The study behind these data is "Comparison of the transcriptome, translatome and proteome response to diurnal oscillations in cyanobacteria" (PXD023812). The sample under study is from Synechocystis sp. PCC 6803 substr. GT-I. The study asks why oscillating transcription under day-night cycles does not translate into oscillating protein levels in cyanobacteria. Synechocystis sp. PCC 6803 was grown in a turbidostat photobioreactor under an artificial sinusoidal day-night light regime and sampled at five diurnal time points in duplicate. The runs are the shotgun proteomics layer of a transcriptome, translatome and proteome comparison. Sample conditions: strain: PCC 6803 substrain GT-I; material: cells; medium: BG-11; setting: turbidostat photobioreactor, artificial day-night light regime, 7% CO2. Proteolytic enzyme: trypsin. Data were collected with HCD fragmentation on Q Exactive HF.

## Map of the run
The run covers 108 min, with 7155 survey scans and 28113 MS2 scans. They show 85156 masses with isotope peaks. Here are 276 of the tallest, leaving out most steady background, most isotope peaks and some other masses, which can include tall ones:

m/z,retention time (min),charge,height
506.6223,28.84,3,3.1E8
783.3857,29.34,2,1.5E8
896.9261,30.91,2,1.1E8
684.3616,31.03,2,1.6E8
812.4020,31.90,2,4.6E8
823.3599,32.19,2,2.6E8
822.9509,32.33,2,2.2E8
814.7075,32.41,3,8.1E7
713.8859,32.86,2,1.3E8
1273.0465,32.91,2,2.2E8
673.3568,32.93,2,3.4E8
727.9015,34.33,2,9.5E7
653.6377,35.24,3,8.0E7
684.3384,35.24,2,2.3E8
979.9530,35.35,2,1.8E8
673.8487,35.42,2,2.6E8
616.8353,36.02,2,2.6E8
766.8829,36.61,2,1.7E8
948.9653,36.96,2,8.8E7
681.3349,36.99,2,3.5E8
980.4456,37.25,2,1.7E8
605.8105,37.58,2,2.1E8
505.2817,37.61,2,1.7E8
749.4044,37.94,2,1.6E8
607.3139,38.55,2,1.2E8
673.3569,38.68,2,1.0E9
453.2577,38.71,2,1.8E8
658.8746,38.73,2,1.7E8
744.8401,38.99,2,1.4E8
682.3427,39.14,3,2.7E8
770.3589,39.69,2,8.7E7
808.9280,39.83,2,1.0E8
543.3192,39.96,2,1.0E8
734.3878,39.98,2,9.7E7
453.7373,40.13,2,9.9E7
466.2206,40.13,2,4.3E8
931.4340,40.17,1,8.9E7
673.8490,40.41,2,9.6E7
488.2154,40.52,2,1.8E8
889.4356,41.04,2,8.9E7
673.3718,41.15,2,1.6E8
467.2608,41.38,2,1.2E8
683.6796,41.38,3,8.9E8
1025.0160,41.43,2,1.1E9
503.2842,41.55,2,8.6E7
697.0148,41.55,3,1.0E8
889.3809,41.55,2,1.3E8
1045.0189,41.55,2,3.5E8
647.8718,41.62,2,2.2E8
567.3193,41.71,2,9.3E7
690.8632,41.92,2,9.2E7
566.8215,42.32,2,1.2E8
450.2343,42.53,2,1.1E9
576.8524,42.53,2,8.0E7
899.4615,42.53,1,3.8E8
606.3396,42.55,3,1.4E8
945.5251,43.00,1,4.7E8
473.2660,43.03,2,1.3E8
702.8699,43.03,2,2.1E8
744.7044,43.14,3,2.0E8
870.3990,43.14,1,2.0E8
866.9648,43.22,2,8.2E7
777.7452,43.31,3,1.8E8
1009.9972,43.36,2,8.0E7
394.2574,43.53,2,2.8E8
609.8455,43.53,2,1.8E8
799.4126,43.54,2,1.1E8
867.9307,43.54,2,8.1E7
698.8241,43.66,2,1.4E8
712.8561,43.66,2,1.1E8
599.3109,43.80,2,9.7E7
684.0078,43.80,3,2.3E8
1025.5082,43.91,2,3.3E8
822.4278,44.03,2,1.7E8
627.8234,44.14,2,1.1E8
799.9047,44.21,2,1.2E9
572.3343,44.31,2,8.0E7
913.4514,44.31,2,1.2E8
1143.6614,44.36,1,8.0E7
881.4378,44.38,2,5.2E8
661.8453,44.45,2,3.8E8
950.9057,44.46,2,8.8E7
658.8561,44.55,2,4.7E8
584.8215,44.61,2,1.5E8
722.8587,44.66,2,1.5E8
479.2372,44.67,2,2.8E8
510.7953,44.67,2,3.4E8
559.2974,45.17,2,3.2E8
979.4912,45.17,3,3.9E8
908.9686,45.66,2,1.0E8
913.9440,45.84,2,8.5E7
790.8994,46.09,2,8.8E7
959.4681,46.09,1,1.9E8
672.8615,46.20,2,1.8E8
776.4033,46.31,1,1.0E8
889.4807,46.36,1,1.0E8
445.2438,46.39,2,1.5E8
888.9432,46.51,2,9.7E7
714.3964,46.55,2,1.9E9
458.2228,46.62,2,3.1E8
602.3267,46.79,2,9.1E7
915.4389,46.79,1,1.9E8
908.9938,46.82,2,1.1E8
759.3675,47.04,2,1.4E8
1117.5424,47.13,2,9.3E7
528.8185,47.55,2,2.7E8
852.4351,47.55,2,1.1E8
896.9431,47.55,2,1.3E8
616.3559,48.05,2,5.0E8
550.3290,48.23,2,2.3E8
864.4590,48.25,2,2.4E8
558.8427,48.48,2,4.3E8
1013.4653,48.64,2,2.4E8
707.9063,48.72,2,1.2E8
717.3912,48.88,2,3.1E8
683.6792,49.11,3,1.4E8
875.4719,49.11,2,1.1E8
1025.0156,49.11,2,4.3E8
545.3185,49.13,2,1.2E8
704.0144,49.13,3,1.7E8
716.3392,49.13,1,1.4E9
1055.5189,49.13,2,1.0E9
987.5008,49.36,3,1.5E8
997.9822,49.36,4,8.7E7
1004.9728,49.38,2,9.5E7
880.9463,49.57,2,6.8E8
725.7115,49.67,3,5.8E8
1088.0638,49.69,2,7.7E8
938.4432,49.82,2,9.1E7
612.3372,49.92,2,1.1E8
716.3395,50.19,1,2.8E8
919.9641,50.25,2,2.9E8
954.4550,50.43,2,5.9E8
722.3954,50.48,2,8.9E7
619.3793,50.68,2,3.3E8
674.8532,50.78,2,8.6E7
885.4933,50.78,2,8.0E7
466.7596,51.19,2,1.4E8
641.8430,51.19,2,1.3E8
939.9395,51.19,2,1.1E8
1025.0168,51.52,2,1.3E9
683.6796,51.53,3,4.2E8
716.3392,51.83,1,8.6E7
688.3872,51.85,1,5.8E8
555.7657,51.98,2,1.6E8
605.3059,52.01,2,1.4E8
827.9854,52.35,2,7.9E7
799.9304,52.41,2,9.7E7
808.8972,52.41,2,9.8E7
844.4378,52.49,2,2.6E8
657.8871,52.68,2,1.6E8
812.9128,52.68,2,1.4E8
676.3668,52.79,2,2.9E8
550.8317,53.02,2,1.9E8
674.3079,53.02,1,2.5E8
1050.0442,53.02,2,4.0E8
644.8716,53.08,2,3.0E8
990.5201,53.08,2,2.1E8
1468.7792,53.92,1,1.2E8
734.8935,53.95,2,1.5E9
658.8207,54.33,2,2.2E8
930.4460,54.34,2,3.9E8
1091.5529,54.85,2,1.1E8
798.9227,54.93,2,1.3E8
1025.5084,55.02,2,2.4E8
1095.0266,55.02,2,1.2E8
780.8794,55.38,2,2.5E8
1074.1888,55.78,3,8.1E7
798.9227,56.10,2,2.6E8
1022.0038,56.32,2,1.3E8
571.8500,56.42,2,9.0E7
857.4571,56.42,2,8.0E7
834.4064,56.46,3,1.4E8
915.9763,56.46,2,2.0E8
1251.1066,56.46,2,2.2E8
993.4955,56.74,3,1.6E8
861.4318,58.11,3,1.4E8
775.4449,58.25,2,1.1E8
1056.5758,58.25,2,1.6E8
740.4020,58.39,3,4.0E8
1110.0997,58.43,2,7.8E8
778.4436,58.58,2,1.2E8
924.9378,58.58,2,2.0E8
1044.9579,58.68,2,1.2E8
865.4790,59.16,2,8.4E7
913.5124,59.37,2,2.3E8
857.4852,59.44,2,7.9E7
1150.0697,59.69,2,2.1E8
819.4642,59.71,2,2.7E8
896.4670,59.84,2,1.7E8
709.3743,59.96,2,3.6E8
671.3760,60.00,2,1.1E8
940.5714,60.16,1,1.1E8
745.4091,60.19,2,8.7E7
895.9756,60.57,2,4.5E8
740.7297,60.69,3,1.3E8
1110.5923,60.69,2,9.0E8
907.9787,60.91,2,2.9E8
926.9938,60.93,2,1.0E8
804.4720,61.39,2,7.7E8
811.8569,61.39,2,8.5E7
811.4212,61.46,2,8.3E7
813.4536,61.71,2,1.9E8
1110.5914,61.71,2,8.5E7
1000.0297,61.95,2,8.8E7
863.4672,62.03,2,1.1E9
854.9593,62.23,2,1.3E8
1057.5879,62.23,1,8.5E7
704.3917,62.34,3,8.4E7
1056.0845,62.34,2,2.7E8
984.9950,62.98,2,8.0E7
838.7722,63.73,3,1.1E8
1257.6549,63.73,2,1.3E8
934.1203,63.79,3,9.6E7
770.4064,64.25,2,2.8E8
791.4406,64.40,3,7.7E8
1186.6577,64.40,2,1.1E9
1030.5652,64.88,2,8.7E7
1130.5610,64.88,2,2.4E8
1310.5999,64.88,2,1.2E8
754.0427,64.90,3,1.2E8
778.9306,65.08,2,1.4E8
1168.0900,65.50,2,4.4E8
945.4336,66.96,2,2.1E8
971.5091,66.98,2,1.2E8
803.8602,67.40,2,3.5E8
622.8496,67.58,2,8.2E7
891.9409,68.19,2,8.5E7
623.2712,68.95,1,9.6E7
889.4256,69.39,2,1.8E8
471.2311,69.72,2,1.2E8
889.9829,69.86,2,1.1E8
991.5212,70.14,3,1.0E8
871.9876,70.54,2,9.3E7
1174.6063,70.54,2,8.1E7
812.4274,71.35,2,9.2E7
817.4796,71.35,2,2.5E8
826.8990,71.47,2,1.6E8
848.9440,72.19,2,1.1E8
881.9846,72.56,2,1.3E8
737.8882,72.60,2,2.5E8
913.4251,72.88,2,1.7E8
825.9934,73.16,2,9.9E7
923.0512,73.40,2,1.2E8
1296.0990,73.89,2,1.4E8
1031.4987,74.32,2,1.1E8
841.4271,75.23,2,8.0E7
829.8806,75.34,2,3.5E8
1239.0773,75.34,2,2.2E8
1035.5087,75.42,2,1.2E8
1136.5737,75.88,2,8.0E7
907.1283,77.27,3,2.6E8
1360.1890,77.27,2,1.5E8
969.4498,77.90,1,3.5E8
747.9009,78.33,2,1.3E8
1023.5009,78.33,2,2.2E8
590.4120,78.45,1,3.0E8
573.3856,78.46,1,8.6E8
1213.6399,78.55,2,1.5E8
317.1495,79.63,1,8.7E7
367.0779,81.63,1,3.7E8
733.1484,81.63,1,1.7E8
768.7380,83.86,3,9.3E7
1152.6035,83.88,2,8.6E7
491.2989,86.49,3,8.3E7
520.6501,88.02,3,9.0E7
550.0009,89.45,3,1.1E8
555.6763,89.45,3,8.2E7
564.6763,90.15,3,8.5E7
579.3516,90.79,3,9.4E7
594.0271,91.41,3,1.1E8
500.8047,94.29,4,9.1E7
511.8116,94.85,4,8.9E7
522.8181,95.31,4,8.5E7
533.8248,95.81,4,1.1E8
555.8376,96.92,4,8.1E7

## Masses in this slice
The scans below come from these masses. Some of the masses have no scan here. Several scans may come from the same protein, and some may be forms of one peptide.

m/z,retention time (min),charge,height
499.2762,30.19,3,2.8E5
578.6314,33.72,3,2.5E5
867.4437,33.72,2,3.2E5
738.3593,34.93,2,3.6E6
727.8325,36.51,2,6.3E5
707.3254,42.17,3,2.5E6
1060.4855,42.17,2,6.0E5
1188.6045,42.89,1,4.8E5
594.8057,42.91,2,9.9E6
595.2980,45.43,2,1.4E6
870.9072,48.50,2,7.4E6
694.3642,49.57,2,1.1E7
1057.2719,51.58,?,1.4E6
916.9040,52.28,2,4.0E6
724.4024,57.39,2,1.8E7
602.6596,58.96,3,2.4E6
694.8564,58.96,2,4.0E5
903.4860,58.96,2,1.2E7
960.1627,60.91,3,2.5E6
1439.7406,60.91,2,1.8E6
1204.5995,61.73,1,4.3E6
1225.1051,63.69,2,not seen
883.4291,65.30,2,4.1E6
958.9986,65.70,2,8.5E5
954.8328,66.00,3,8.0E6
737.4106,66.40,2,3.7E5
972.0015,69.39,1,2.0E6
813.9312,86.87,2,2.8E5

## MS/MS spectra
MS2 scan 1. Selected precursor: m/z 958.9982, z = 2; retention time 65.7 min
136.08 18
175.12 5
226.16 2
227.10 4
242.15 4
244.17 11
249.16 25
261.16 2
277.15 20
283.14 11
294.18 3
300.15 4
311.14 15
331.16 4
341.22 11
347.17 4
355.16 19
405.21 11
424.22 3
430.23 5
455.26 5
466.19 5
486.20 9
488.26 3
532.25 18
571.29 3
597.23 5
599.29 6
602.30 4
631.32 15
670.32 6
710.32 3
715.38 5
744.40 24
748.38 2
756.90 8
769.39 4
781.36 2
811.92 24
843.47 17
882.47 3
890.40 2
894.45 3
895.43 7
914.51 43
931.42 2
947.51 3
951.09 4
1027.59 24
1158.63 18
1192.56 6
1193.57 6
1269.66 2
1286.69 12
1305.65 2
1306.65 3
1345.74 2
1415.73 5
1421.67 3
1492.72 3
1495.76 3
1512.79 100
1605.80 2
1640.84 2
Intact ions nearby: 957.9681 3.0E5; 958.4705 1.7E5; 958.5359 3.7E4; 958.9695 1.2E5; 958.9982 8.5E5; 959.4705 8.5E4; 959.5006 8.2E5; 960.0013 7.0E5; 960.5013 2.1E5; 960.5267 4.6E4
Ranking:
#1 YLQPEQMIAVIVGQGDR (99%)
Protein: Processing protease (ymxG, P74016)
Marked peaks: {"immonium Y": 136.08, "y_1": 175.12, "internal PE": 227.10, "internal LQ": 242.15, "a_2": 249.16, "b_2": 277.15, "y_3": 347.17, "internal QPE": 355.16, "b_3": 405.21, "internal PEQM": 486.20, "y_5": 532.25, "internal PEQMI": 599.29, "b_5": 631.32, "internal PEQMIA": 670.32, "y_7": 744.40, "y_14-NH3^2": 748.38, "y_14^2": 756.90, "y_15-H2O^2": 811.92, "y_8": 843.47, "b_7": 890.40, "y_9": 914.51, "y_10": 1027.59, "y_11": 1158.63, "b_11-NH3": 1269.66, "b_11": 1286.69, "y_13": 1415.73, "y_14-NH3": 1495.76, "y_14": 1512.79, "y_15": 1640.84}

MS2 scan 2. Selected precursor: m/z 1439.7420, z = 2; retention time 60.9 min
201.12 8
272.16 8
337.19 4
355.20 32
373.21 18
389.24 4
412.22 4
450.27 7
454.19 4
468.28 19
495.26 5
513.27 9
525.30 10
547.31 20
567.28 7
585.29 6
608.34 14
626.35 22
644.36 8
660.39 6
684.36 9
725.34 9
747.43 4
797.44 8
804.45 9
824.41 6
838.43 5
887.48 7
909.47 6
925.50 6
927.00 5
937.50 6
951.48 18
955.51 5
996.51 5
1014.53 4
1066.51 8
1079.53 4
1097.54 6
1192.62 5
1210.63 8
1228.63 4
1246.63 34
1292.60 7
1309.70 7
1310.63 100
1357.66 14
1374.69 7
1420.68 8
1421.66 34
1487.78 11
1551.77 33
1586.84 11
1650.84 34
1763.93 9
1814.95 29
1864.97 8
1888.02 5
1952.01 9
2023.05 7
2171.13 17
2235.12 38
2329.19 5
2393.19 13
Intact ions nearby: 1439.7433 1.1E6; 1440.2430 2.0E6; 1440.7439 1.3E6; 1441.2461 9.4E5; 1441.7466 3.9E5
Ranking:
#1 SLATIGTPDASTIVIQPFDM[+15.9949]GSIGTIEK (99%)
Protein: Ribosome-recycling factor (frr, P74456)
Marked peaks: {"b_2": 201.12, "b_3": 272.16, "b_4-H2O": 355.20, "b_4": 373.21, "y_3": 389.24, "b_5-H2O": 468.28, "b_6-H2O": 525.30, "y_5": 547.31, "internal PDASTI": 585.29, "b_7-H2O": 626.35, "b_7": 644.36, "y_6": 660.39, "y_7": 747.43, "y_8": 804.45, "b_9-H2O": 838.43, "y_9-CH4SO": 887.48, "b_10-H2O": 909.47, "y_9": 951.48, "b_11-H2O": 996.51, "y_10": 1066.51, "b_12-H2O": 1097.54, "b_13-H2O": 1210.63, "y_12-CH4SO": 1246.63, "b_14-H2O": 1309.70, "y_12": 1310.63, "y_13-CH4SO": 1374.69, "y_13-H2O": 1420.68, "y_13-NH3": 1421.66, "y_14-CH4SO": 1487.78, "y_14": 1551.77, "y_15-CH4SO": 1586.84, "y_15": 1650.84, "y_16": 1763.93, "y_17": 1864.97, "y_18-CH4SO": 1888.02, "y_18": 1952.01, "y_19": 2023.05, "y_21-CH4SO": 2171.13, "y_21": 2235.12, "y_23-CH4SO": 2329.19, "y_23": 2393.19}

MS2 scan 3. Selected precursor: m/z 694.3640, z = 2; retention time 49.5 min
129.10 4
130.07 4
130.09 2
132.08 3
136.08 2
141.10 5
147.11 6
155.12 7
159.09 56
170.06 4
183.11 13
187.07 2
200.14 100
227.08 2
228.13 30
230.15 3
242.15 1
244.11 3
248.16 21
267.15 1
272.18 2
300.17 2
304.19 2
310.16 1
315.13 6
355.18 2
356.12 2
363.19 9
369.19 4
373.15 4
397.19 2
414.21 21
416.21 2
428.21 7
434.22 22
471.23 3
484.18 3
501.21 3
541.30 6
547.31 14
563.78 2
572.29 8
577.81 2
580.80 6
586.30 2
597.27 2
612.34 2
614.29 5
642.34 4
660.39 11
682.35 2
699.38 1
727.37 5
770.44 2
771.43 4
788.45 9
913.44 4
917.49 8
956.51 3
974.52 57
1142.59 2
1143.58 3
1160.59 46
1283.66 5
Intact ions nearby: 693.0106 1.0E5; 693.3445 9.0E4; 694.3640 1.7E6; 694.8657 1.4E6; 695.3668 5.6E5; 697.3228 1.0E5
Ranking:
#1 NLWGEQLIADTK (99%)
Protein: Sll0837 protein (sll0837, P73762)
Marked peaks: {"y_1-H2O": 129.10, "y_1-NH3": 130.09, "y_1": 147.11, "immonium W": 159.09, "internal GE": 187.07, "a_2": 200.14, "b_2": 228.13, "y_2-H2O": 230.15, "internal QL": 242.15, "internal WG": 244.11, "y_2": 248.16, "internal LW-CO": 272.18, "internal LW": 300.17, "internal GEQ": 315.13, "y_3": 363.19, "internal WGE": 373.15, "b_3-NH3": 397.19, "b_3": 414.21, "y_4-H2O": 416.21, "internal GEQL": 428.21, "y_4": 434.22, "b_4": 471.23, "internal WGEQ": 501.21, "y_5": 547.31, "y_10-NH3^2": 572.29, "y_10^2": 580.80, "y_6": 660.39, "y_7-H2O": 770.44, "y_7-NH3": 771.43, "y_7": 788.45, "y_8": 917.49, "y_9-H2O": 956.51, "y_9": 974.52, "y_10-H2O": 1142.59, "y_10-H2O iso1": 1143.58, "y_10": 1160.59}

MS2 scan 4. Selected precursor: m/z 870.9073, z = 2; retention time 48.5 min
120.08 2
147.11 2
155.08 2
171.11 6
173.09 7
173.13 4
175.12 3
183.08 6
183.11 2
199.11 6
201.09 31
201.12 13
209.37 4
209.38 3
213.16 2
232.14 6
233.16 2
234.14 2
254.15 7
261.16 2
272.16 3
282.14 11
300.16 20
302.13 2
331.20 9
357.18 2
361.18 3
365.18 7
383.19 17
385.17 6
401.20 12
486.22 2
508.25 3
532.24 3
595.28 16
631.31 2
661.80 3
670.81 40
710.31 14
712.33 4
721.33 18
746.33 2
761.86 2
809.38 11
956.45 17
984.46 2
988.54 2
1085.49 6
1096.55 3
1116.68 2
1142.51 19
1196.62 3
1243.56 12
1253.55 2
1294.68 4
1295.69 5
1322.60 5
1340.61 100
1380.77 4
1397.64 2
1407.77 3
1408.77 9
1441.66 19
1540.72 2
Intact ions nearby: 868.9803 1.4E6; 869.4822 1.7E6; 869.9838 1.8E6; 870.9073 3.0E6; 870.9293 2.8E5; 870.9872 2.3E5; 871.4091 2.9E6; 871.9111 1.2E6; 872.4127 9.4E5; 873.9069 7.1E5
Ranking:
#1 EAVTPTGEFVDSFEGR (99%)
Protein: Renin-binding protein (slr1975, P74124)
Marked peaks: {"immonium F": 120.08, "internal AV": 171.11, "a_2": 173.09, "internal VT-CO": 173.13, "y_1": 175.12, "b_2-H2O": 183.08, "internal VT-H2O": 183.11, "internal TP": 199.11, "b_2": 201.09, "internal VT": 201.12, "y_2": 232.14, "a_3": 272.16, "b_3-H2O": 282.14, "b_3": 300.16, "internal VDS": 302.13, "internal TPTG": 357.18, "y_3": 361.18, "b_4-H2O": 383.19, "internal PTGE": 385.17, "b_4": 401.20, "y_4": 508.25, "internal PTGEF": 532.24, "y_5": 595.28, "internal PTGEFV": 631.31, "y_12-H2O^2": 661.80, "y_12^2": 670.81, "y_6": 710.31, "y_13-H2O^2": 712.33, "y_13^2": 721.33, "y_14-H2O^2": 761.86, "y_7": 809.38, "y_8": 956.45, "y_9": 1085.49, "y_10": 1142.51, "y_11": 1243.56, "y_12-H2O": 1322.60, "y_12": 1340.61, "y_13": 1441.66, "y_14": 1540.72}

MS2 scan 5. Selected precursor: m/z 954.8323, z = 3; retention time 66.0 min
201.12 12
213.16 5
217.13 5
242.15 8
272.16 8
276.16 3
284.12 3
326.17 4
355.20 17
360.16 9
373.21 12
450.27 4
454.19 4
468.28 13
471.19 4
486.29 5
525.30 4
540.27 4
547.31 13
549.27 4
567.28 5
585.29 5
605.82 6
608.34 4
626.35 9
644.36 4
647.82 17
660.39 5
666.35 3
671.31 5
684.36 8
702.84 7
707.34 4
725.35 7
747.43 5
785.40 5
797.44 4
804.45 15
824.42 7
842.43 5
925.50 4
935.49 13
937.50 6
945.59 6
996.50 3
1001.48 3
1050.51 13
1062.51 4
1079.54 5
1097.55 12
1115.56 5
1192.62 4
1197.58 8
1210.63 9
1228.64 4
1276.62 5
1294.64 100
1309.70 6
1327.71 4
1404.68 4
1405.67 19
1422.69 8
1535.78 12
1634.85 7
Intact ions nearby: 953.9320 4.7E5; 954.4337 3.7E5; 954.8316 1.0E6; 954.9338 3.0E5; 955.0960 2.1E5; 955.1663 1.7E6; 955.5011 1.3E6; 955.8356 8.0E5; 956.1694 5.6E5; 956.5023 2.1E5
Against scan 2, the neutral mass is about 15.99 Da lighter. Shared peaks include scan 2's b_2, b_3, b_4, b_7, y_5, y_6, y_7 and y_8. Moved by the same mass: scan 2's y_9 to 935.49, y_10 to 1050.51, y_12 to 1294.64, y_14 to 1535.78, y_15 to 1634.85.
Ranking:
#1 SLATIGTPDASTIVIQPFDMGSIGTIEK (99%)
Protein: Ribosome-recycling factor (frr, P74456)
Marked peaks: {"b_2": 201.12, "internal IV": 213.16, "internal IQ": 242.15, "b_3": 272.16, "y_2": 276.16, "internal PDA": 284.12, "b_4-H2O": 355.20, "internal PFD": 360.16, "b_4": 373.21, "b_5-H2O": 468.28, "b_5": 486.29, "b_6-H2O": 525.30, "y_5": 547.31, "internal PDASTI": 585.29, "b_7-H2O": 626.35, "b_7": 644.36, "y_12^2": 647.82, "y_6": 660.39, "y_13-H2O^2": 702.84, "y_7": 747.43, "y_8": 804.45, "y_9": 935.49, "b_11-H2O": 996.50, "y_10": 1050.51, "b_12-H2O": 1097.55, "b_12": 1115.56, "y_11": 1197.58, "b_13-H2O": 1210.63, "b_13": 1228.64, "y_12-H2O": 1276.62, "y_12": 1294.64, "b_14-H2O": 1309.70, "b_14": 1327.71, "y_13-H2O": 1404.68, "y_13-NH3": 1405.67, "y_13": 1422.69, "y_14": 1535.78, "y_15": 1634.85}

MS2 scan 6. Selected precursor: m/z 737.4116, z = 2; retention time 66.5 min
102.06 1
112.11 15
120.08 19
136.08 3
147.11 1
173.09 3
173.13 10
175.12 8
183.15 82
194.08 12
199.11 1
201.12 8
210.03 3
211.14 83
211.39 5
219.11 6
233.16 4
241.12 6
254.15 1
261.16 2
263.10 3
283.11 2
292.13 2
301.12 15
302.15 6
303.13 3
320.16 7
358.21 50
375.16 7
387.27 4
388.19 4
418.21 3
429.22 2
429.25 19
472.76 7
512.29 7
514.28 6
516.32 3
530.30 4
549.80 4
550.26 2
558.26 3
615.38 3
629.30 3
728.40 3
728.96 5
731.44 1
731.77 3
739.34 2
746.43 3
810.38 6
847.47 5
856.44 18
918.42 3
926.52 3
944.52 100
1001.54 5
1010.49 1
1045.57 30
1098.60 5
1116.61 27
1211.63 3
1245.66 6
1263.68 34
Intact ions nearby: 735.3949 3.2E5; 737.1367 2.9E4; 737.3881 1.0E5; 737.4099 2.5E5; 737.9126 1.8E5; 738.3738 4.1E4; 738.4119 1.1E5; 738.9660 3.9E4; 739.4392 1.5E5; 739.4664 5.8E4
Ranking:
#1 [+26.0157]-ALFATPTMVEVLR (85%)
Protein: Sll0837 protein (sll0837, P73762)
Marked peaks: {"immonium E": 102.06, "immonium F": 120.08, "internal AT": 173.09, "y_1": 175.12, "a_2": 183.15, "internal TP": 199.11, "b_2": 211.14, "internal FA": 219.11, "internal LF-CO": 233.16, "internal LF": 261.16, "internal FAT-H2O": 302.15, "internal FAT": 320.16, "b_3": 358.21, "y_3": 387.27, "internal PTMV": 429.22, "b_4": 429.25, "y_8^2": 472.76, "b_5-H2O": 512.29, "y_9-H2O^2": 514.28, "y_4": 516.32, "b_5": 530.30, "y_10-H2O^2": 549.80, "internal PTMVE": 558.26, "y_5": 615.38, "b_7": 728.40, "y_6": 746.43, "y_7": 847.47, "y_8-H2O": 926.52, "y_8": 944.52, "y_9": 1045.57, "y_10-H2O": 1098.60, "y_10": 1116.61, "y_11-H2O": 1245.66, "y_11": 1263.68}

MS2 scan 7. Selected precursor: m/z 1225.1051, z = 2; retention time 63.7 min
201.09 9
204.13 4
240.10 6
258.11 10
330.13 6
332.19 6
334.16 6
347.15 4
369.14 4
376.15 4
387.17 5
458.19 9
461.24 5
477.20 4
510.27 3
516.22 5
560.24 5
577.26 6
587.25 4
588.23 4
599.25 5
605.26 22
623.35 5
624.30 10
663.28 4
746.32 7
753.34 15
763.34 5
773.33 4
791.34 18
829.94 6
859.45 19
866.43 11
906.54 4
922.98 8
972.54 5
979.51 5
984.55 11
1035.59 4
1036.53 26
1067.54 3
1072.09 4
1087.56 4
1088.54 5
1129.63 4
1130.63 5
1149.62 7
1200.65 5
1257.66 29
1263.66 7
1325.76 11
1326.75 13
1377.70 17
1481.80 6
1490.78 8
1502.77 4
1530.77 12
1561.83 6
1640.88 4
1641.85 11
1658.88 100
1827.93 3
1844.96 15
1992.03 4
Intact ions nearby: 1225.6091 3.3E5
Ranking:
#1 AEEQFWPALNNIGLIEYEQGK (99%)
Protein: Sll0837 protein (sll0837, P73762)
Marked peaks: {"b_2": 201.09, "y_2": 204.13, "internal EQ-H2O": 240.10, "internal EQ": 258.11, "b_3": 330.13, "y_3": 332.19, "internal FW": 334.16, "b_4": 458.19, "y_4": 461.24, "internal PALNN": 510.27, "a_5": 577.26, "b_5-H2O": 587.25, "b_5-NH3": 588.23, "b_5": 605.26, "internal PALNNI": 623.35, "y_5": 624.30, "y_6": 753.34, "a_6": 763.34, "b_6-H2O": 773.33, "b_6": 791.34, "y_15^2": 829.94, "y_7": 866.43, "y_16^2": 922.98, "y_8": 979.51, "y_9": 1036.53, "y_10": 1149.62, "y_11": 1263.66, "y_12": 1377.70, "y_13": 1490.78, "y_14": 1561.83, "y_15-H2O": 1640.88, "y_15-NH3": 1641.85, "y_15": 1658.88, "y_16-NH3": 1827.93, "y_16": 1844.96, "y_17": 1992.03}

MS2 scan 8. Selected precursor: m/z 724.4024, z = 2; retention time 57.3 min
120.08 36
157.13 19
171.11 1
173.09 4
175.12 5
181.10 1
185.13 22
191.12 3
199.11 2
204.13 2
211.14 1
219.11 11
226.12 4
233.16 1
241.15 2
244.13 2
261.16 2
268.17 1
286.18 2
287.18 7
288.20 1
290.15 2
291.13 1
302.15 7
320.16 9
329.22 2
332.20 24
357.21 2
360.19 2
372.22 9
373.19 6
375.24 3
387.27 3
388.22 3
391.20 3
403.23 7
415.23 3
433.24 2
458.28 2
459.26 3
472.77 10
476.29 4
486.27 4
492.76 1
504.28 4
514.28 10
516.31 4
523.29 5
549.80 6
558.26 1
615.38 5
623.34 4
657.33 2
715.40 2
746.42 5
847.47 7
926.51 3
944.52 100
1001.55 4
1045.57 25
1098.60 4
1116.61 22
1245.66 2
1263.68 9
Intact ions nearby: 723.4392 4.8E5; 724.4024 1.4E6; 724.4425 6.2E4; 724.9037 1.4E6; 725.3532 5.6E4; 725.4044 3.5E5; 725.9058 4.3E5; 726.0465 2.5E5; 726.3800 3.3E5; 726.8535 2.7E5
Relative to scan 6, this peptide measures about 26.02 Da lighter. The peaks in common include scan 6's y_5, y_6, y_7, y_8, y_8^2, y_9, y_10 and y_11. Moved by the same mass: scan 6's b_2 to 185.13, b_3 to 332.20, b_4 to 403.23, b_5 to 504.28.
Ranking:
#1 ALFATPTMVEVLR (99%)
Protein: Sll0837 protein (sll0837, P73762)
Marked peaks: {"immonium F": 120.08, "a_2": 157.13, "internal TP-CO": 171.11, "internal AT": 173.09, "y_1": 175.12, "internal TP-H2O": 181.10, "b_2": 185.13, "internal FA-CO": 191.12, "internal TP": 199.11, "internal FA": 219.11, "internal LF-CO": 233.16, "internal LF": 261.16, "y_2": 288.20, "internal FAT-H2O": 302.15, "internal FAT": 320.16, "b_3": 332.20, "a_4": 375.24, "y_3": 387.27, "b_4": 403.23, "y_7-H2O^2": 415.23, "internal LFAT": 433.24, "y_8^2": 472.77, "a_5": 476.29, "b_5-H2O": 486.27, "b_5": 504.28, "y_9-H2O^2": 514.28, "y_4": 516.31, "y_9^2": 523.29, "y_10-H2O^2": 549.80, "internal PTMVE": 558.26, "y_5": 615.38, "y_11-H2O^2": 623.34, "internal PTMVEV": 657.33, "p-H2O^2": 715.40, "y_6": 746.42, "y_7": 847.47, "y_8-H2O": 926.51, "y_8": 944.52, "y_9": 1045.57, "y_10-H2O": 1098.60, "y_10": 1116.61, "y_11-H2O": 1245.66, "y_11": 1263.68}

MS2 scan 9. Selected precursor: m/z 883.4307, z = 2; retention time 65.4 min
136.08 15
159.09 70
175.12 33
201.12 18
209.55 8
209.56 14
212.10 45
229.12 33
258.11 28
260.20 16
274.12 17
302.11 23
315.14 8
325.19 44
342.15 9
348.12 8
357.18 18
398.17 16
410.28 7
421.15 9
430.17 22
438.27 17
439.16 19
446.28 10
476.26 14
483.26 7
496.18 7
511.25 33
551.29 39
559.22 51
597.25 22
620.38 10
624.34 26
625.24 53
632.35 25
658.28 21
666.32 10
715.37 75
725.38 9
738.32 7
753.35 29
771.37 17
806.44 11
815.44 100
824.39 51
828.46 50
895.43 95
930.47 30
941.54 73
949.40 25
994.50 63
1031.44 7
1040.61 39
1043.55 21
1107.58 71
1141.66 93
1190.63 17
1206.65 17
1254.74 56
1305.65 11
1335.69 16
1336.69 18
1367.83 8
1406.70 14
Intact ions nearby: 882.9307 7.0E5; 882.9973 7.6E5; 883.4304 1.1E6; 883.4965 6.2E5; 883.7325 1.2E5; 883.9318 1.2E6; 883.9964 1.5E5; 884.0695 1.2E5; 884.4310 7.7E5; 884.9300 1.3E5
Ranking:
#1 EVMTDFLDPEIGLMR (99%)
Protein: Renin-binding protein (slr1975, P74124)
Marked peaks: {"y_1": 175.12, "a_2": 201.12, "b_2": 229.12, "b_3-H2O": 342.15, "y_4": 476.26, "y_7": 815.44, "y_8": 930.47, "y_9": 1043.55, "y_10": 1190.63, "y_11": 1305.65, "y_12": 1406.70}
Likely co-fragmented peptide: DWQEVLVAASDGTFAR, 2+, precursor 882.93. Ions: b_2 302.11, b_3 430.17, y_5 551.29, b_4 559.22, b_5 658.28, y_6 666.32, y_7 753.35, b_6 771.37, y_8 824.39, y_9 895.43, y_10 994.50, y_11 1107.58, y_12 1206.65, y_13 1335.69

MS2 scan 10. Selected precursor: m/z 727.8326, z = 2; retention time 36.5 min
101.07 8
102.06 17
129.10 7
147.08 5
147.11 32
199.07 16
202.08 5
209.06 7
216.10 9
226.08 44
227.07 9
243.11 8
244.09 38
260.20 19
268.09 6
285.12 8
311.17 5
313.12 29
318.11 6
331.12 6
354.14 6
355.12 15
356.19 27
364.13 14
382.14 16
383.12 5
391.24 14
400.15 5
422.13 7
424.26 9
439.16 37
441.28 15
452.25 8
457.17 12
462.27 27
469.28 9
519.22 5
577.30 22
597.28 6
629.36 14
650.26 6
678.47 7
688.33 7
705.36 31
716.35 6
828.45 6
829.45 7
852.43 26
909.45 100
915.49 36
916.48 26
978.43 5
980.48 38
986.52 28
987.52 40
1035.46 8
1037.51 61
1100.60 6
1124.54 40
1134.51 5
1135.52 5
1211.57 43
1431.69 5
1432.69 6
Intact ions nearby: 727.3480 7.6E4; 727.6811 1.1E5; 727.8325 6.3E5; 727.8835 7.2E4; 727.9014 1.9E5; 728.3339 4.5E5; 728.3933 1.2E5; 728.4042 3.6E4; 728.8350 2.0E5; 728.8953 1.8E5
Ranking:
#1 ENSSGAGFQDAMLK (99%)
Protein: magnesium chelatase (chlH, P73020)
Marked peaks: {"immonium Q": 101.07, "a_1": 102.06, "y_1-H2O": 129.10, "y_1": 147.11, "internal NS": 202.08, "a_2": 216.10, "b_2-H2O": 226.08, "b_2-NH3": 227.07, "b_2": 244.09, "y_2": 260.20, "b_3-H2O": 313.12, "internal DAM": 318.11, "b_3": 331.12, "y_3": 391.24, "b_4-H2O": 400.15, "b_5-H2O": 457.17, "y_4": 462.27, "y_5": 577.30, "y_12-H2O^2": 597.28, "y_6-NH3": 688.33, "y_6": 705.36, "y_7": 852.43, "y_8": 909.45, "y_9": 980.48, "y_10": 1037.51, "y_11": 1124.54, "y_12": 1211.57}

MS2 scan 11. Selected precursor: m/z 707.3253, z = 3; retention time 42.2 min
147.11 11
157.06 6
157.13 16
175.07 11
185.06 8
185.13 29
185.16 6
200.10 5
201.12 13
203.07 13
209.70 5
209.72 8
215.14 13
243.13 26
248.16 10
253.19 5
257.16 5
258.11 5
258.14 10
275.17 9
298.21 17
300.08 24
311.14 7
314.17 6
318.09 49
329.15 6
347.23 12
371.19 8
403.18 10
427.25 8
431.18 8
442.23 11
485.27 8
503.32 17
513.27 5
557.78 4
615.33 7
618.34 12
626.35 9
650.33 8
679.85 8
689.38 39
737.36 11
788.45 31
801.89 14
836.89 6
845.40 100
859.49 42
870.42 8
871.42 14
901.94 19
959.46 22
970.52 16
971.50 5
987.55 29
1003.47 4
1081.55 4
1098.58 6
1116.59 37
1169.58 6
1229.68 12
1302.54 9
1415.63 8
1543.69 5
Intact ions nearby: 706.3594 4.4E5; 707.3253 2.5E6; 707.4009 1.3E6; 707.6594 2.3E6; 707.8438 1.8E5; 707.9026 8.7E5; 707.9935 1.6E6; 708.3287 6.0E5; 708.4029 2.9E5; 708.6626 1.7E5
Ranking:
#1 N[+0.9840]SDISEDEARDLQEEIQK (95%)
Protein: Ribosome-recycling factor (frr, P74456)
Marked peaks: {"y_1": 147.11, "a_2": 175.07, "b_2-H2O": 185.06, "b_2": 203.07, "y_2-H2O": 257.16, "y_2-NH3": 258.14, "y_2": 275.17, "b_3-H2O": 300.08, "b_3": 318.09, "internal LQE": 371.19, "a_4": 403.18, "b_4": 431.18, "y_10^2": 615.33, "y_11^2": 679.85, "y_12^2": 737.36, "y_13^2": 801.89, "y_14-NH3^2": 836.89, "y_14^2": 845.40, "y_15^2": 901.94, "y_16^2": 959.46}

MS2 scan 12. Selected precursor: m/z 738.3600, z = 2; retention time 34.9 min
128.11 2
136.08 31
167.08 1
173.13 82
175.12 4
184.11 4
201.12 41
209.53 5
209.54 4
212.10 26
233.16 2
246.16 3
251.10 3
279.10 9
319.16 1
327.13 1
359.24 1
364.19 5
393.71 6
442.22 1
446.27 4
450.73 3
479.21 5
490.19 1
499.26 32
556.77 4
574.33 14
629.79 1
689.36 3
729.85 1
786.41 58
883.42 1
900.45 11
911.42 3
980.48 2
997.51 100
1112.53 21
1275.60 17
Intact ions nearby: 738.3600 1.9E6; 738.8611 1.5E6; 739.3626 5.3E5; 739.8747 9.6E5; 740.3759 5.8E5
Ranking:
#1 SIYDPNPDQSLAR (99%)
Protein: Slr1385 protein (slr1385, P73168)
Marked peaks: {"immonium Y": 136.08, "a_2": 173.13, "y_1": 175.12, "internal PN-CO": 184.11, "b_2": 201.12, "internal PN": 212.10, "y_2": 246.16, "internal YD-CO": 251.10, "internal YD": 279.10, "internal DPN": 327.13, "y_3": 359.24, "b_3": 364.19, "y_7^2": 393.71, "y_8-NH3^2": 442.22, "y_4": 446.27, "y_8^2": 450.73, "b_4": 479.21, "internal YDPN": 490.19, "y_9^2": 499.26, "y_10^2": 556.77, "y_5": 574.33, "y_11-NH3^2": 629.79, "y_6": 689.36, "p-NH3^2": 729.85, "y_7": 786.41, "y_8-NH3": 883.42, "y_8": 900.45, "y_9-NH3": 980.48, "y_9": 997.51, "y_10": 1112.53, "y_11": 1275.60}

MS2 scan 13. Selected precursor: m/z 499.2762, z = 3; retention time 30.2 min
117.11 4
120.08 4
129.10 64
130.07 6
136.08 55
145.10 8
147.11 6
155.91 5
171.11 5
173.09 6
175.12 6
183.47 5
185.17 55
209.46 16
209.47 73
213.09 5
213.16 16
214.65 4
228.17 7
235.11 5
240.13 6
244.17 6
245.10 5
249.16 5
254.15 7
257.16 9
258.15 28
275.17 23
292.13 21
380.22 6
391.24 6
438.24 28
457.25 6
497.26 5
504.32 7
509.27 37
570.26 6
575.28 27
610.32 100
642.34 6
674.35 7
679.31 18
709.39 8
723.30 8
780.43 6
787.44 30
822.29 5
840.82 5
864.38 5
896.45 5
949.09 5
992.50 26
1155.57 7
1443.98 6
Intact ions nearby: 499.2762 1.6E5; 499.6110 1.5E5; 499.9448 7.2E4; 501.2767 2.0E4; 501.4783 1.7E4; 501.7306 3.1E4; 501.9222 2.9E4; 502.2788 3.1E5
Ranking:
#1 LVKYPDAVTAYQK (99%)
Protein: Sll0837 protein (sll0837, P73762)
Marked peaks: {"y_1-H2O": 129.10, "immonium Y": 136.08, "internal TA-CO": 145.10, "y_1": 147.11, "internal AV": 171.11, "internal TA": 173.09, "a_2": 185.17, "internal PD": 213.09, "b_2": 213.16, "internal VK": 228.17, "internal AY": 235.11, "y_2-H2O": 257.16, "y_2-NH3": 258.15, "y_2": 275.17, "internal YQ": 292.13, "internal VKY": 391.24, "y_3": 438.24, "b_4": 504.32, "y_4": 509.27, "y_5": 610.32, "y_11^2": 642.34, "y_6": 709.39, "y_7": 780.43, "b_7": 787.44, "y_9": 992.50, "y_10": 1155.57}

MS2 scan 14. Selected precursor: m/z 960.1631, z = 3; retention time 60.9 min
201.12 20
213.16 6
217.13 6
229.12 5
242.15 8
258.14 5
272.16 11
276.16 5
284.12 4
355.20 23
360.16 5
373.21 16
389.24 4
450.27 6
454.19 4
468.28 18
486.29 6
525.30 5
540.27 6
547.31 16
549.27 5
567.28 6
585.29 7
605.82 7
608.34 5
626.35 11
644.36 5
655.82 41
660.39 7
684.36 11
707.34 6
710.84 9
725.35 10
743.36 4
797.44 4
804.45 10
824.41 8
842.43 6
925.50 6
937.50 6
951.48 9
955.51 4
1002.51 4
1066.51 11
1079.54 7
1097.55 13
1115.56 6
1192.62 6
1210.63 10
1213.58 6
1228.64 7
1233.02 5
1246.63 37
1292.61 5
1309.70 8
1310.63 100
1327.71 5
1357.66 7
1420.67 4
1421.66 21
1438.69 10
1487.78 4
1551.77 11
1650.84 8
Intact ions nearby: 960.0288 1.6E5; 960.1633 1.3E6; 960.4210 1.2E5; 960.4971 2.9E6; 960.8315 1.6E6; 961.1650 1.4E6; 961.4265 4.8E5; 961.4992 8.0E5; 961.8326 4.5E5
The same neutral mass as scan 2, at another charge and at about the same time. Recurring here: scan 2's y_5, y_6, y_8, y_9, y_10, y_12, y_14 and y_15.
Ranking:
#1 SLATIGTPDASTIVIQPFDM[+15.9949]GSIGTIEK (99%)
Protein: Ribosome-recycling factor (frr, P74456)
Marked peaks: {"b_2": 201.12, "internal IV": 213.16, "internal IQ": 242.15, "y_2-H2O": 258.14, "b_3": 272.16, "y_2": 276.16, "internal PDA": 284.12, "b_4-H2O": 355.20, "internal PFD": 360.16, "b_4": 373.21, "y_3": 389.24, "b_5-H2O": 468.28, "b_5": 486.29, "b_6-H2O": 525.30, "y_5": 547.31, "internal PDASTI": 585.29, "b_7-H2O": 626.35, "b_7": 644.36, "y_12^2": 655.82, "y_6": 660.39, "y_13-H2O^2": 710.84, "y_8": 804.45, "y_9": 951.48, "y_10-CH4SO": 1002.51, "y_10": 1066.51, "b_12-H2O": 1097.55, "b_12": 1115.56, "b_13-H2O": 1210.63, "y_11": 1213.58, "b_13": 1228.64, "y_12-CH4SO": 1246.63, "y_12-H2O": 1292.61, "b_14-H2O": 1309.70, "y_12": 1310.63, "b_14": 1327.71, "y_13-H2O": 1420.67, "y_13-NH3": 1421.66, "y_13": 1438.69, "y_14-CH4SO": 1487.78, "y_14": 1551.77, "y_15": 1650.84}

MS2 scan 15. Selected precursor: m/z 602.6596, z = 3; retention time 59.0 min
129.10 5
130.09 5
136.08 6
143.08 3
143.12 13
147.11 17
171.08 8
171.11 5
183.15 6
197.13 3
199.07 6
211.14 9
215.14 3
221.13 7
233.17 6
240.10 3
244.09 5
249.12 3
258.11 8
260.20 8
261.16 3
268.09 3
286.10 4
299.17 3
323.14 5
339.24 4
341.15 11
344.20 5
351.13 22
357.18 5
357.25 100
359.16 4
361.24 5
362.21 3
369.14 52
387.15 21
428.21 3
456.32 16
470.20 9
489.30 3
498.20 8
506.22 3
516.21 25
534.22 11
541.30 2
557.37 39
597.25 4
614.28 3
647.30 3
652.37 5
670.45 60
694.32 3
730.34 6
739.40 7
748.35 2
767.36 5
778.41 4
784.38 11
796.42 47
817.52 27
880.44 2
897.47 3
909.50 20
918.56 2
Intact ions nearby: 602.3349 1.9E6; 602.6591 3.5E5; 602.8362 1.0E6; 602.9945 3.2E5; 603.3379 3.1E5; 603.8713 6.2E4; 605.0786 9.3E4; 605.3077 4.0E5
Ranking:
#1 GLQELNELIGSYQTLK (99%)
Protein: magnesium chelatase (chlH, P73020)
Marked peaks: {"y_1-H2O": 129.10, "y_1-NH3": 130.09, "immonium Y": 136.08, "a_2": 143.12, "y_1": 147.11, "b_2": 171.11, "y_2": 260.20, "b_3": 299.17, "internal ELN": 357.18, "y_3": 361.24, "b_4": 428.21, "y_4": 489.30, "b_5": 541.30, "y_5": 652.37, "y_6": 739.40, "b_7-NH3": 767.36, "y_7-H2O": 778.41, "b_7": 784.38, "y_7": 796.42, "b_8-NH3": 880.44, "b_8": 897.47, "y_8": 909.50}

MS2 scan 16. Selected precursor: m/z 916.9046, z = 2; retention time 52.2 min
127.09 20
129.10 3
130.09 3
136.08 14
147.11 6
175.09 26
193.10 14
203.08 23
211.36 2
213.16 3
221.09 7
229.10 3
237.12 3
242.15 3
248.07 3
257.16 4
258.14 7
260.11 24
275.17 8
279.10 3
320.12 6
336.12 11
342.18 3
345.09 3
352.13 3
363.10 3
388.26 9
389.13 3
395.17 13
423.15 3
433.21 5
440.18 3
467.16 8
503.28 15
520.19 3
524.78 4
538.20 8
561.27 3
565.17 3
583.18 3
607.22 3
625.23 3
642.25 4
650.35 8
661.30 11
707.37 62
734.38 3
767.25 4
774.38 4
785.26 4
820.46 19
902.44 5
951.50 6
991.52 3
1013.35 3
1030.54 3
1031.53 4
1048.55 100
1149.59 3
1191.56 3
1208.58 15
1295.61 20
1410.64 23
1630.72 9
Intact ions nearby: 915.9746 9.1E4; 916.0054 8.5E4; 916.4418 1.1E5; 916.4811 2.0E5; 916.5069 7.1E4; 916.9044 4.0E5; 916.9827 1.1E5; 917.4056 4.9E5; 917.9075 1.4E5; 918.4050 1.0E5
Ranking:
#1 AMGYDSC[+57.0215]PMIGFDLQK (99%)
Protein: Protein DrgA (drgA, Q55233)
Marked peaks: {"y_1-H2O": 129.10, "y_1-NH3": 130.09, "immonium Y": 136.08, "y_1": 147.11, "a_2": 175.09, "internal GY-CO": 193.10, "b_2": 203.08, "internal GY": 221.09, "internal PM": 229.10, "internal LQ": 242.15, "internal SC[+57.0215]": 248.07, "y_2-H2O": 257.16, "y_2-NH3": 258.14, "b_3": 260.11, "y_2": 275.17, "internal YD": 279.10, "internal GFD": 320.12, "internal GYD": 336.12, "internal PMI": 342.18, "internal DSC[+57.0215]-H2O": 345.09, "internal MGY": 352.13, "internal DSC[+57.0215]": 363.10, "y_3": 388.26, "internal C[+57.0215]PM": 389.13, "internal GYDS": 423.15, "internal IGFD": 433.21, "internal MGYD": 467.16, "y_4": 503.28, "b_5-H2O": 520.19, "y_9^2": 524.78, "b_5": 538.20, "b_6-H2O": 607.22, "b_6": 625.23, "y_5": 650.35, "internal PMIGFD": 661.30, "y_6": 707.37, "b_7-H2O": 767.25, "b_7": 785.26, "y_7": 820.46, "y_8": 951.50, "b_9": 1013.35, "y_9-H2O": 1030.54, "y_9": 1048.55, "y_10-NH3": 1191.56, "y_10": 1208.58, "y_11": 1295.61, "y_12": 1410.64, "y_14": 1630.72}

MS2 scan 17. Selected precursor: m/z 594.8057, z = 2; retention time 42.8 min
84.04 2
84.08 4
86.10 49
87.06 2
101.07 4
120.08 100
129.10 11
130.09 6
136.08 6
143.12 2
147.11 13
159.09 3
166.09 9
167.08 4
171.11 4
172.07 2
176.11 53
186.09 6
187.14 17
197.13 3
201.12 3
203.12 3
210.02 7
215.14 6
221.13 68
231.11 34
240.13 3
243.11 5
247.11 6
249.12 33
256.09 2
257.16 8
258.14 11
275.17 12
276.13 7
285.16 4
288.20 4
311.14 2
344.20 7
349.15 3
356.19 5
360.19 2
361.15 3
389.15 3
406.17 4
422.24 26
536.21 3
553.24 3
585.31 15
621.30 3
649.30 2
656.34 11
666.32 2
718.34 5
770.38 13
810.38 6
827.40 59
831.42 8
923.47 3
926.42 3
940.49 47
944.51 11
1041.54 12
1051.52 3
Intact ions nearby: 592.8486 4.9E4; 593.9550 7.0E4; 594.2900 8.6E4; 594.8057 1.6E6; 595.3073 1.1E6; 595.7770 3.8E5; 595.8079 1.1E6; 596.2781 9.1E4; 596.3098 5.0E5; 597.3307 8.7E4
Ranking:
#1 FTLGNAYFQK (99%)
Protein: Sll0837 protein (sll0837, P73762)
Marked peaks: {"immonium Q-NH3": 84.04, "immonium K-NH3": 84.08, "immonium L/I": 86.10, "immonium N": 87.06, "immonium Q": 101.07, "immonium F": 120.08, "y_1-H2O": 129.10, "y_1-NH3": 130.09, "immonium Y": 136.08, "internal LG-CO": 143.12, "y_1": 147.11, "internal LG": 171.11, "internal GN": 172.07, "internal TL-CO": 187.14, "internal TL-H2O": 197.13, "internal TL": 215.14, "a_2": 221.13, "b_2-H2O": 231.11, "internal GNA": 243.11, "b_2": 249.12, "y_2-H2O": 257.16, "y_2-NH3": 258.14, "y_2": 275.17, "internal FQ": 276.13, "internal LGN": 285.16, "internal YF": 311.14, "b_3-H2O": 344.20, "internal NAY": 349.15, "internal LGNA": 356.19, "internal GNAY": 406.17, "y_3": 422.24, "y_4": 585.31, "y_5": 656.34, "y_6": 770.38, "y_7-NH3": 810.38, "y_7": 827.40, "y_8-NH3": 923.47, "y_8": 940.49, "y_9": 1041.54}

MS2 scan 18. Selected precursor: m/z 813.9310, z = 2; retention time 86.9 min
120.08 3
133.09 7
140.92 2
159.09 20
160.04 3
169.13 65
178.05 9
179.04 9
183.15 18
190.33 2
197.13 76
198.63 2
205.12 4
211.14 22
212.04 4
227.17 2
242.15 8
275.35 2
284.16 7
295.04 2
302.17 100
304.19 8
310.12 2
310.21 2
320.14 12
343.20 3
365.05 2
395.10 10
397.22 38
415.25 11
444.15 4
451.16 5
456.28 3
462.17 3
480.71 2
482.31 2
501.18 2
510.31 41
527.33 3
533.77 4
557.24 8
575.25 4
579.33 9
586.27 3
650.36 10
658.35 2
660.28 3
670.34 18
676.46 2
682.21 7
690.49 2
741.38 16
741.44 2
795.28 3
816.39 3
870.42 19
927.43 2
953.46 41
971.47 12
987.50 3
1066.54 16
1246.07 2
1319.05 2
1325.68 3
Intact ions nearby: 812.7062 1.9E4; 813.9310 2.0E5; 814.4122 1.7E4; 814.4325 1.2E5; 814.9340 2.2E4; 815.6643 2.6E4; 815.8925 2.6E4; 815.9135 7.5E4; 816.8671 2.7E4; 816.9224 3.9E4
Ranking:
#1 [+26.0157]-ALWLC[+57.0215]AETLQLPVS (90%)
Protein: Renin-binding protein (slr1975, P74124)
Marked peaks: {"immonium W": 159.09, "internal PV-CO": 169.13, "a_2": 183.15, "internal PV": 197.13, "y_2": 205.12, "b_2": 211.14, "internal LQ": 242.15, "y_3-H2O": 284.16, "y_3": 302.17, "internal LPV": 310.21, "internal TLQ": 343.20, "b_3": 397.22, "y_4": 415.25, "internal TLQL": 456.28, "internal C[+57.0215]AET": 462.17, "a_4": 482.31, "b_4": 510.31, "b_5": 670.34, "b_6": 741.38, "b_7": 870.42, "b_8-H2O": 953.46, "b_8": 971.47, "b_9-H2O": 1066.54, "b_11": 1325.68}

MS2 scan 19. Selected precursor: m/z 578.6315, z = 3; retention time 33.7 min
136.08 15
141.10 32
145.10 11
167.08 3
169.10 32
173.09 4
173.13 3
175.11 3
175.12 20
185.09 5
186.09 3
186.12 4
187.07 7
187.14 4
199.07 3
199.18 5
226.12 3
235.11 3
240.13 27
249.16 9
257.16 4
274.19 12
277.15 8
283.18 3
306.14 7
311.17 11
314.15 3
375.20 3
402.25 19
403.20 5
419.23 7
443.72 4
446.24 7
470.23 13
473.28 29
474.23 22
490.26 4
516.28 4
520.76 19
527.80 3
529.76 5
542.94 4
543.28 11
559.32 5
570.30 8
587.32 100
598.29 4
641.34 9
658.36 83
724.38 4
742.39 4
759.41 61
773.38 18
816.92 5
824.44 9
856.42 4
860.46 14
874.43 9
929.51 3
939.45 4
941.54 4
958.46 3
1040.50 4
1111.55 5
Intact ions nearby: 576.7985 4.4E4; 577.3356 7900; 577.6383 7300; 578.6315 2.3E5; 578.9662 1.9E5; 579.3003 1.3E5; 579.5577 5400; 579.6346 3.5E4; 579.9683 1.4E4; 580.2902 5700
Ranking:
#1 APAAYIADTTTANAQVR (99%)
Protein: magnesium chelatase (chlH, P73020)
Marked peaks: {"immonium Y": 136.08, "a_2": 141.10, "internal TA-CO": 145.10, "b_2": 169.10, "internal TA": 173.09, "y_1": 175.12, "internal AN": 186.09, "internal AD": 187.07, "internal AY": 235.11, "b_3": 240.13, "internal YI-CO": 249.16, "y_2-NH3": 257.16, "y_2": 274.19, "internal YI": 277.15, "a_4": 283.18, "internal AAY": 306.14, "b_4": 311.17, "internal NAQ": 314.15, "y_3": 402.25, "internal PAAY": 403.20, "internal AAYI": 419.23, "a_5": 446.24, "y_4": 473.28, "b_5": 474.23, "internal PAAYI": 516.28, "y_10-H2O^2": 529.76, "a_6": 559.32, "y_5-NH3": 570.30, "b_6": 587.32, "y_6-NH3": 641.34, "y_7-NH3": 742.39, "y_7": 759.41, "b_8": 773.38, "b_9-H2O": 856.42, "y_8": 860.46, "b_9": 874.43}

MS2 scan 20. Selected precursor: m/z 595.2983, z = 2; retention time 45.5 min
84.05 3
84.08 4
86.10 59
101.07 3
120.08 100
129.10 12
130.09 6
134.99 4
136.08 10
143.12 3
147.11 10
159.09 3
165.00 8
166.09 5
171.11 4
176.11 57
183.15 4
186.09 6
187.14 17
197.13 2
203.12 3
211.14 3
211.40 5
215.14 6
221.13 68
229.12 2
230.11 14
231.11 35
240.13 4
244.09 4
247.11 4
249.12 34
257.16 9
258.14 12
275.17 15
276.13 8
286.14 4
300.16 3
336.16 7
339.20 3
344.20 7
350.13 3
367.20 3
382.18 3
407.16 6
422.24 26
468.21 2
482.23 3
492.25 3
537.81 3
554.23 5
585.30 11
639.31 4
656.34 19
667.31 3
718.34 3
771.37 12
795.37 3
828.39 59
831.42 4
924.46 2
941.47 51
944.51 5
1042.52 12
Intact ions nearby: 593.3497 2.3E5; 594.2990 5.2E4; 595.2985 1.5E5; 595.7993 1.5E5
Relative to scan 17, the neutral mass is about 0.99 Da heavier. Shared peaks include that scan's b_2, y_1, y_2, y_3, y_4 and y_5. Moved by the same mass: that scan's y_6 to 771.37, y_7 to 828.39, y_8 to 941.47, y_9 to 1042.52.
Ranking:
#1 FTLGN[+0.9840]AYFQK (99%)
Protein: Sll0837 protein (sll0837, P73762)
Marked peaks: {"immonium Q-NH3": 84.05, "immonium K-NH3": 84.08, "immonium L/I": 86.10, "immonium Q": 101.07, "immonium F": 120.08, "y_1-H2O": 129.10, "y_1-NH3": 130.09, "immonium Y": 136.08, "internal LG-CO": 143.12, "y_1": 147.11, "internal LG": 171.11, "internal TL-CO": 187.14, "internal TL-H2O": 197.13, "internal TL": 215.14, "a_2": 221.13, "b_2-H2O": 231.11, "internal GN[+0.9840]A": 244.09, "b_2": 249.12, "y_2-H2O": 257.16, "y_2-NH3": 258.14, "y_2": 275.17, "internal FQ": 276.13, "internal LGN[+0.9840]": 286.14, "b_3-H2O": 344.20, "internal N[+0.9840]AY": 350.13, "internal AYF": 382.18, "internal GN[+0.9840]AY": 407.16, "y_3": 422.24, "y_4": 585.30, "y_5-NH3": 639.31, "y_5": 656.34, "y_6": 771.37, "y_7": 828.39, "y_8-NH3": 924.46, "y_8": 941.47, "y_9": 1042.52}

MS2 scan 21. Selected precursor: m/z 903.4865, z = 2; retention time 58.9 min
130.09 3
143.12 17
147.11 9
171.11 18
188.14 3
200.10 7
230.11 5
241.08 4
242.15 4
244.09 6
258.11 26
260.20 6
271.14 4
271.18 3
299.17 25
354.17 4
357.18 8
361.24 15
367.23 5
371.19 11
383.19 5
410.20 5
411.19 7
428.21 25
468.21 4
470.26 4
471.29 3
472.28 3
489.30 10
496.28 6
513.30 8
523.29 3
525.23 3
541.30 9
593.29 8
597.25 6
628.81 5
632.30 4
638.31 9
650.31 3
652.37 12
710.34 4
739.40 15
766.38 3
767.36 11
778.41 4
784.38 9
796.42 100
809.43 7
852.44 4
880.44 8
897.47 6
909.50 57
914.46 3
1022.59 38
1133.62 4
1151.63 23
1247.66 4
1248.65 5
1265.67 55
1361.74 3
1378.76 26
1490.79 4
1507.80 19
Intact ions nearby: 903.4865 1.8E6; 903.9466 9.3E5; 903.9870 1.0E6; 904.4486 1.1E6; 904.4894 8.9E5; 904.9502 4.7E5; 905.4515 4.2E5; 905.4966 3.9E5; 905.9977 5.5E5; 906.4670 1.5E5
Same neutral mass as scan 15, at another charge and at about the same time. Shared peaks include that scan's y_1, y_2, y_3, y_4, y_5, y_6, y_7 and y_8.
Ranking:
#1 GLQELNELIGSYQTLK (99%)
Protein: magnesium chelatase (chlH, P73020)
Marked peaks: {"y_1-NH3": 130.09, "a_2": 143.12, "y_1": 147.11, "b_2": 171.11, "internal QT": 230.11, "internal LQ": 242.15, "internal NE": 244.09, "internal QE": 258.11, "y_2": 260.20, "a_3": 271.18, "b_3": 299.17, "internal ELN": 357.18, "y_3": 361.24, "internal LQE": 371.19, "b_4-H2O": 410.20, "b_4-NH3": 411.19, "b_4": 428.21, "internal LNEL": 470.26, "y_4-H2O": 471.29, "y_4-NH3": 472.28, "y_4": 489.30, "a_5": 513.30, "b_5-H2O": 523.29, "b_5": 541.30, "b_6-NH3": 638.31, "y_5": 652.37, "y_6": 739.40, "b_7-H2O": 766.38, "b_7-NH3": 767.36, "y_7-H2O": 778.41, "b_7": 784.38, "y_7": 796.42, "y_14-H2O^2": 809.43, "b_8-NH3": 880.44, "b_8": 897.47, "y_8": 909.50, "y_9": 1022.59, "y_10-H2O": 1133.62, "y_10": 1151.63, "y_11-H2O": 1247.66, "y_11-NH3": 1248.65, "y_11": 1265.67, "y_12-NH3": 1361.74, "y_12": 1378.76, "y_13": 1507.80}

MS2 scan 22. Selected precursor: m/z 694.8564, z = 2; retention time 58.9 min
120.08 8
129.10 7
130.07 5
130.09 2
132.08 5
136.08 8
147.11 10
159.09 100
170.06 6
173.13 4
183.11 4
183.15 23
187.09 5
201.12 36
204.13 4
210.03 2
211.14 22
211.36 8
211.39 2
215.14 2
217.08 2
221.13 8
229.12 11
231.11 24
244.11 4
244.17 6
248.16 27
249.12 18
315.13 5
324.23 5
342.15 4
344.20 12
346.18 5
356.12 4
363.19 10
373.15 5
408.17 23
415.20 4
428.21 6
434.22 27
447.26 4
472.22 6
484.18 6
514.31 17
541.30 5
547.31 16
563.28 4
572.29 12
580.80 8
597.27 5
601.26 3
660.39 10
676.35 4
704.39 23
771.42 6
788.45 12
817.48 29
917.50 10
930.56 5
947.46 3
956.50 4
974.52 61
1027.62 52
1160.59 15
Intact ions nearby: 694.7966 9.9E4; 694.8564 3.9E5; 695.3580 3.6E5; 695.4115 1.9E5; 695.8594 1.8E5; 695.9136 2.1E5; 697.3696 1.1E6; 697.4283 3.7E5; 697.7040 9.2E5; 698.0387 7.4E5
Against scan 3, this peptide measures about 0.98 Da heavier. The peaks in common include scan 3's y_4, y_5, y_6, y_7, y_8, y_9, y_10 and y_10^2. Shifted by that mass: scan 3's b_2 to 229.12, b_3 to 415.20, b_4 to 472.22.
Ranking:
#1 N[+0.9840]LWGEQLIADTK (98%)
Protein: Sll0837 protein (sll0837, P73762)
Marked peaks: {"y_1-H2O": 129.10, "y_1-NH3": 130.09, "y_1": 147.11, "immonium W": 159.09, "a_2": 201.12, "internal DT": 217.08, "b_2": 229.12, "internal WG": 244.11, "y_2": 248.16, "internal GEQ": 315.13, "y_3": 363.19, "internal WGE": 373.15, "b_3": 415.20, "internal GEQL": 428.21, "y_4": 434.22, "b_4": 472.22, "y_5": 547.31, "y_10-NH3^2": 572.29, "y_10^2": 580.80, "b_5": 601.26, "y_6": 660.39, "y_7-NH3": 771.42, "y_7": 788.45, "y_8": 917.50, "y_9-H2O": 956.50, "y_9": 974.52, "y_10": 1160.59}

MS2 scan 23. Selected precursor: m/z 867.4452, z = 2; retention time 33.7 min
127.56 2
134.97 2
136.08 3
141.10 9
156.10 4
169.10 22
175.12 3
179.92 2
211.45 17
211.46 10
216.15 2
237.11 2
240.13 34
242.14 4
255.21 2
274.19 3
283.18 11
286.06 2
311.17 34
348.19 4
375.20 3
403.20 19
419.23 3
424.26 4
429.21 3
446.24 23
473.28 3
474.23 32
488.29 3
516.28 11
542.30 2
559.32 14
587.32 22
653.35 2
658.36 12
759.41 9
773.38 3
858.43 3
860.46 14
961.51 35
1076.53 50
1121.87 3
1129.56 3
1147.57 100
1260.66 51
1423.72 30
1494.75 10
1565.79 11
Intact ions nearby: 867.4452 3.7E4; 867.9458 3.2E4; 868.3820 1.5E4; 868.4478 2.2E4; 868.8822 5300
Same neutral mass as scan 19, in a different charge state and at about the same time. Shared peaks include scan 19's b_5, b_6, b_8, y_1, y_2, y_4, y_7 and y_8.
Ranking:
#1 APAAYIADTTTANAQVR (99%)
Protein: magnesium chelatase (chlH, P73020)
Marked peaks: {"immonium Y": 136.08, "a_2": 141.10, "b_2": 169.10, "y_1": 175.12, "b_3": 240.13, "y_2": 274.19, "a_4": 283.18, "b_4": 311.17, "internal AYI": 348.19, "internal PAAY": 403.20, "internal AAYI": 419.23, "a_5": 446.24, "y_4": 473.28, "b_5": 474.23, "internal PAAYI": 516.28, "a_6": 559.32, "b_6": 587.32, "b_7": 658.36, "y_7": 759.41, "b_8": 773.38, "p-H2O^2": 858.43, "y_8": 860.46, "y_9": 961.51, "b_11": 1076.53, "b_12-H2O": 1129.56, "b_12": 1147.57, "y_12": 1260.66, "y_13": 1423.72, "y_14": 1494.75, "y_15": 1565.79}

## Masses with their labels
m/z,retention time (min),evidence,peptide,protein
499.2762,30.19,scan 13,LVKYPDAVTAYQK,Sll0837 protein (P73762)
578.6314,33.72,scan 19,APAAYIADTTTANAQVR,chlH
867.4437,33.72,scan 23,APAAYIADTTTANAQVR,chlH
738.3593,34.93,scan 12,SIYDPNPDQSLAR,Slr1385 protein (P73168)
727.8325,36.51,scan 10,ENSSGAGFQDAMLK,chlH
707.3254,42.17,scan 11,N[+0.9840]SDISEDEARDLQEEIQK,frr
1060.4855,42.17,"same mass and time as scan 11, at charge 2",N[+0.9840]SDISEDEARDLQEEIQK,frr
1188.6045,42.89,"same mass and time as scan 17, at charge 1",FTLGNAYFQK,Sll0837 protein (P73762)
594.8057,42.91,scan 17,FTLGNAYFQK,Sll0837 protein (P73762)
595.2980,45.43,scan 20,FTLGN[+0.9840]AYFQK,Sll0837 protein (P73762)
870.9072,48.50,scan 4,EAVTPTGEFVDSFEGR,Renin-binding protein (P74124)
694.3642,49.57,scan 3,NLWGEQLIADTK,Sll0837 protein (P73762)
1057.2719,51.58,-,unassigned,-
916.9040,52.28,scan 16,AMGYDSC[+57.0215]PMIGFDLQK,drgA
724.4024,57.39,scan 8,ALFATPTMVEVLR,Sll0837 protein (P73762)
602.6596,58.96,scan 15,GLQELNELIGSYQTLK,chlH
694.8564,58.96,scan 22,N[+0.9840]LWGEQLIADTK,Sll0837 protein (P73762)
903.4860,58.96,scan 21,GLQELNELIGSYQTLK,chlH
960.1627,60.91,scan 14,SLATIGTPDASTIVIQPFDM[+15.9949]GSIGTIEK,frr
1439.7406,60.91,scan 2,SLATIGTPDASTIVIQPFDM[+15.9949]GSIGTIEK,frr
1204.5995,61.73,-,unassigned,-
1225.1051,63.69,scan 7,AEEQFWPALNNIGLIEYEQGK,Sll0837 protein (P73762)
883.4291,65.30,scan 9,EVMTDFLDPEIGLMR,Renin-binding protein (P74124)
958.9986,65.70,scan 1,YLQPEQMIAVIVGQGDR,ymxG
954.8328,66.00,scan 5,SLATIGTPDASTIVIQPFDMGSIGTIEK,frr
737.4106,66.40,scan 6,[+26.0157]-ALFATPTMVEVLR,Sll0837 protein (P73762)
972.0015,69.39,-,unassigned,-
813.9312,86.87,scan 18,[+26.0157]-ALWLC[+57.0215]AETLQLPVS,Renin-binding protein (P74124)

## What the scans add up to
- Scans 2, 5, 11 and 14: 2 peptides of Ribosome-recycling factor (frr, P74456). These scans cover residues 50-77 and 142-159 of its 182 residues.
- Scans 3, 6, 7, 8, 13, 17, 20 and 22: 5 peptides of Sll0837 protein (sll0837, P73762). These scans cover residues 121-130, 164-176, 180-200 and 261-285 of its 294 residues.
- Scans 4, 9 and 18: 3 peptides of Renin-binding protein (slr1975, P74124). These scans cover residues 205-235 and 378-391 of its 391 residues.
- Scans 10, 15, 19, 21 and 23: 3 peptides of magnesium chelatase (chlH, P73020). These scans cover residues 150-163, 688-703 and 1193-1209 of its 1331 residues.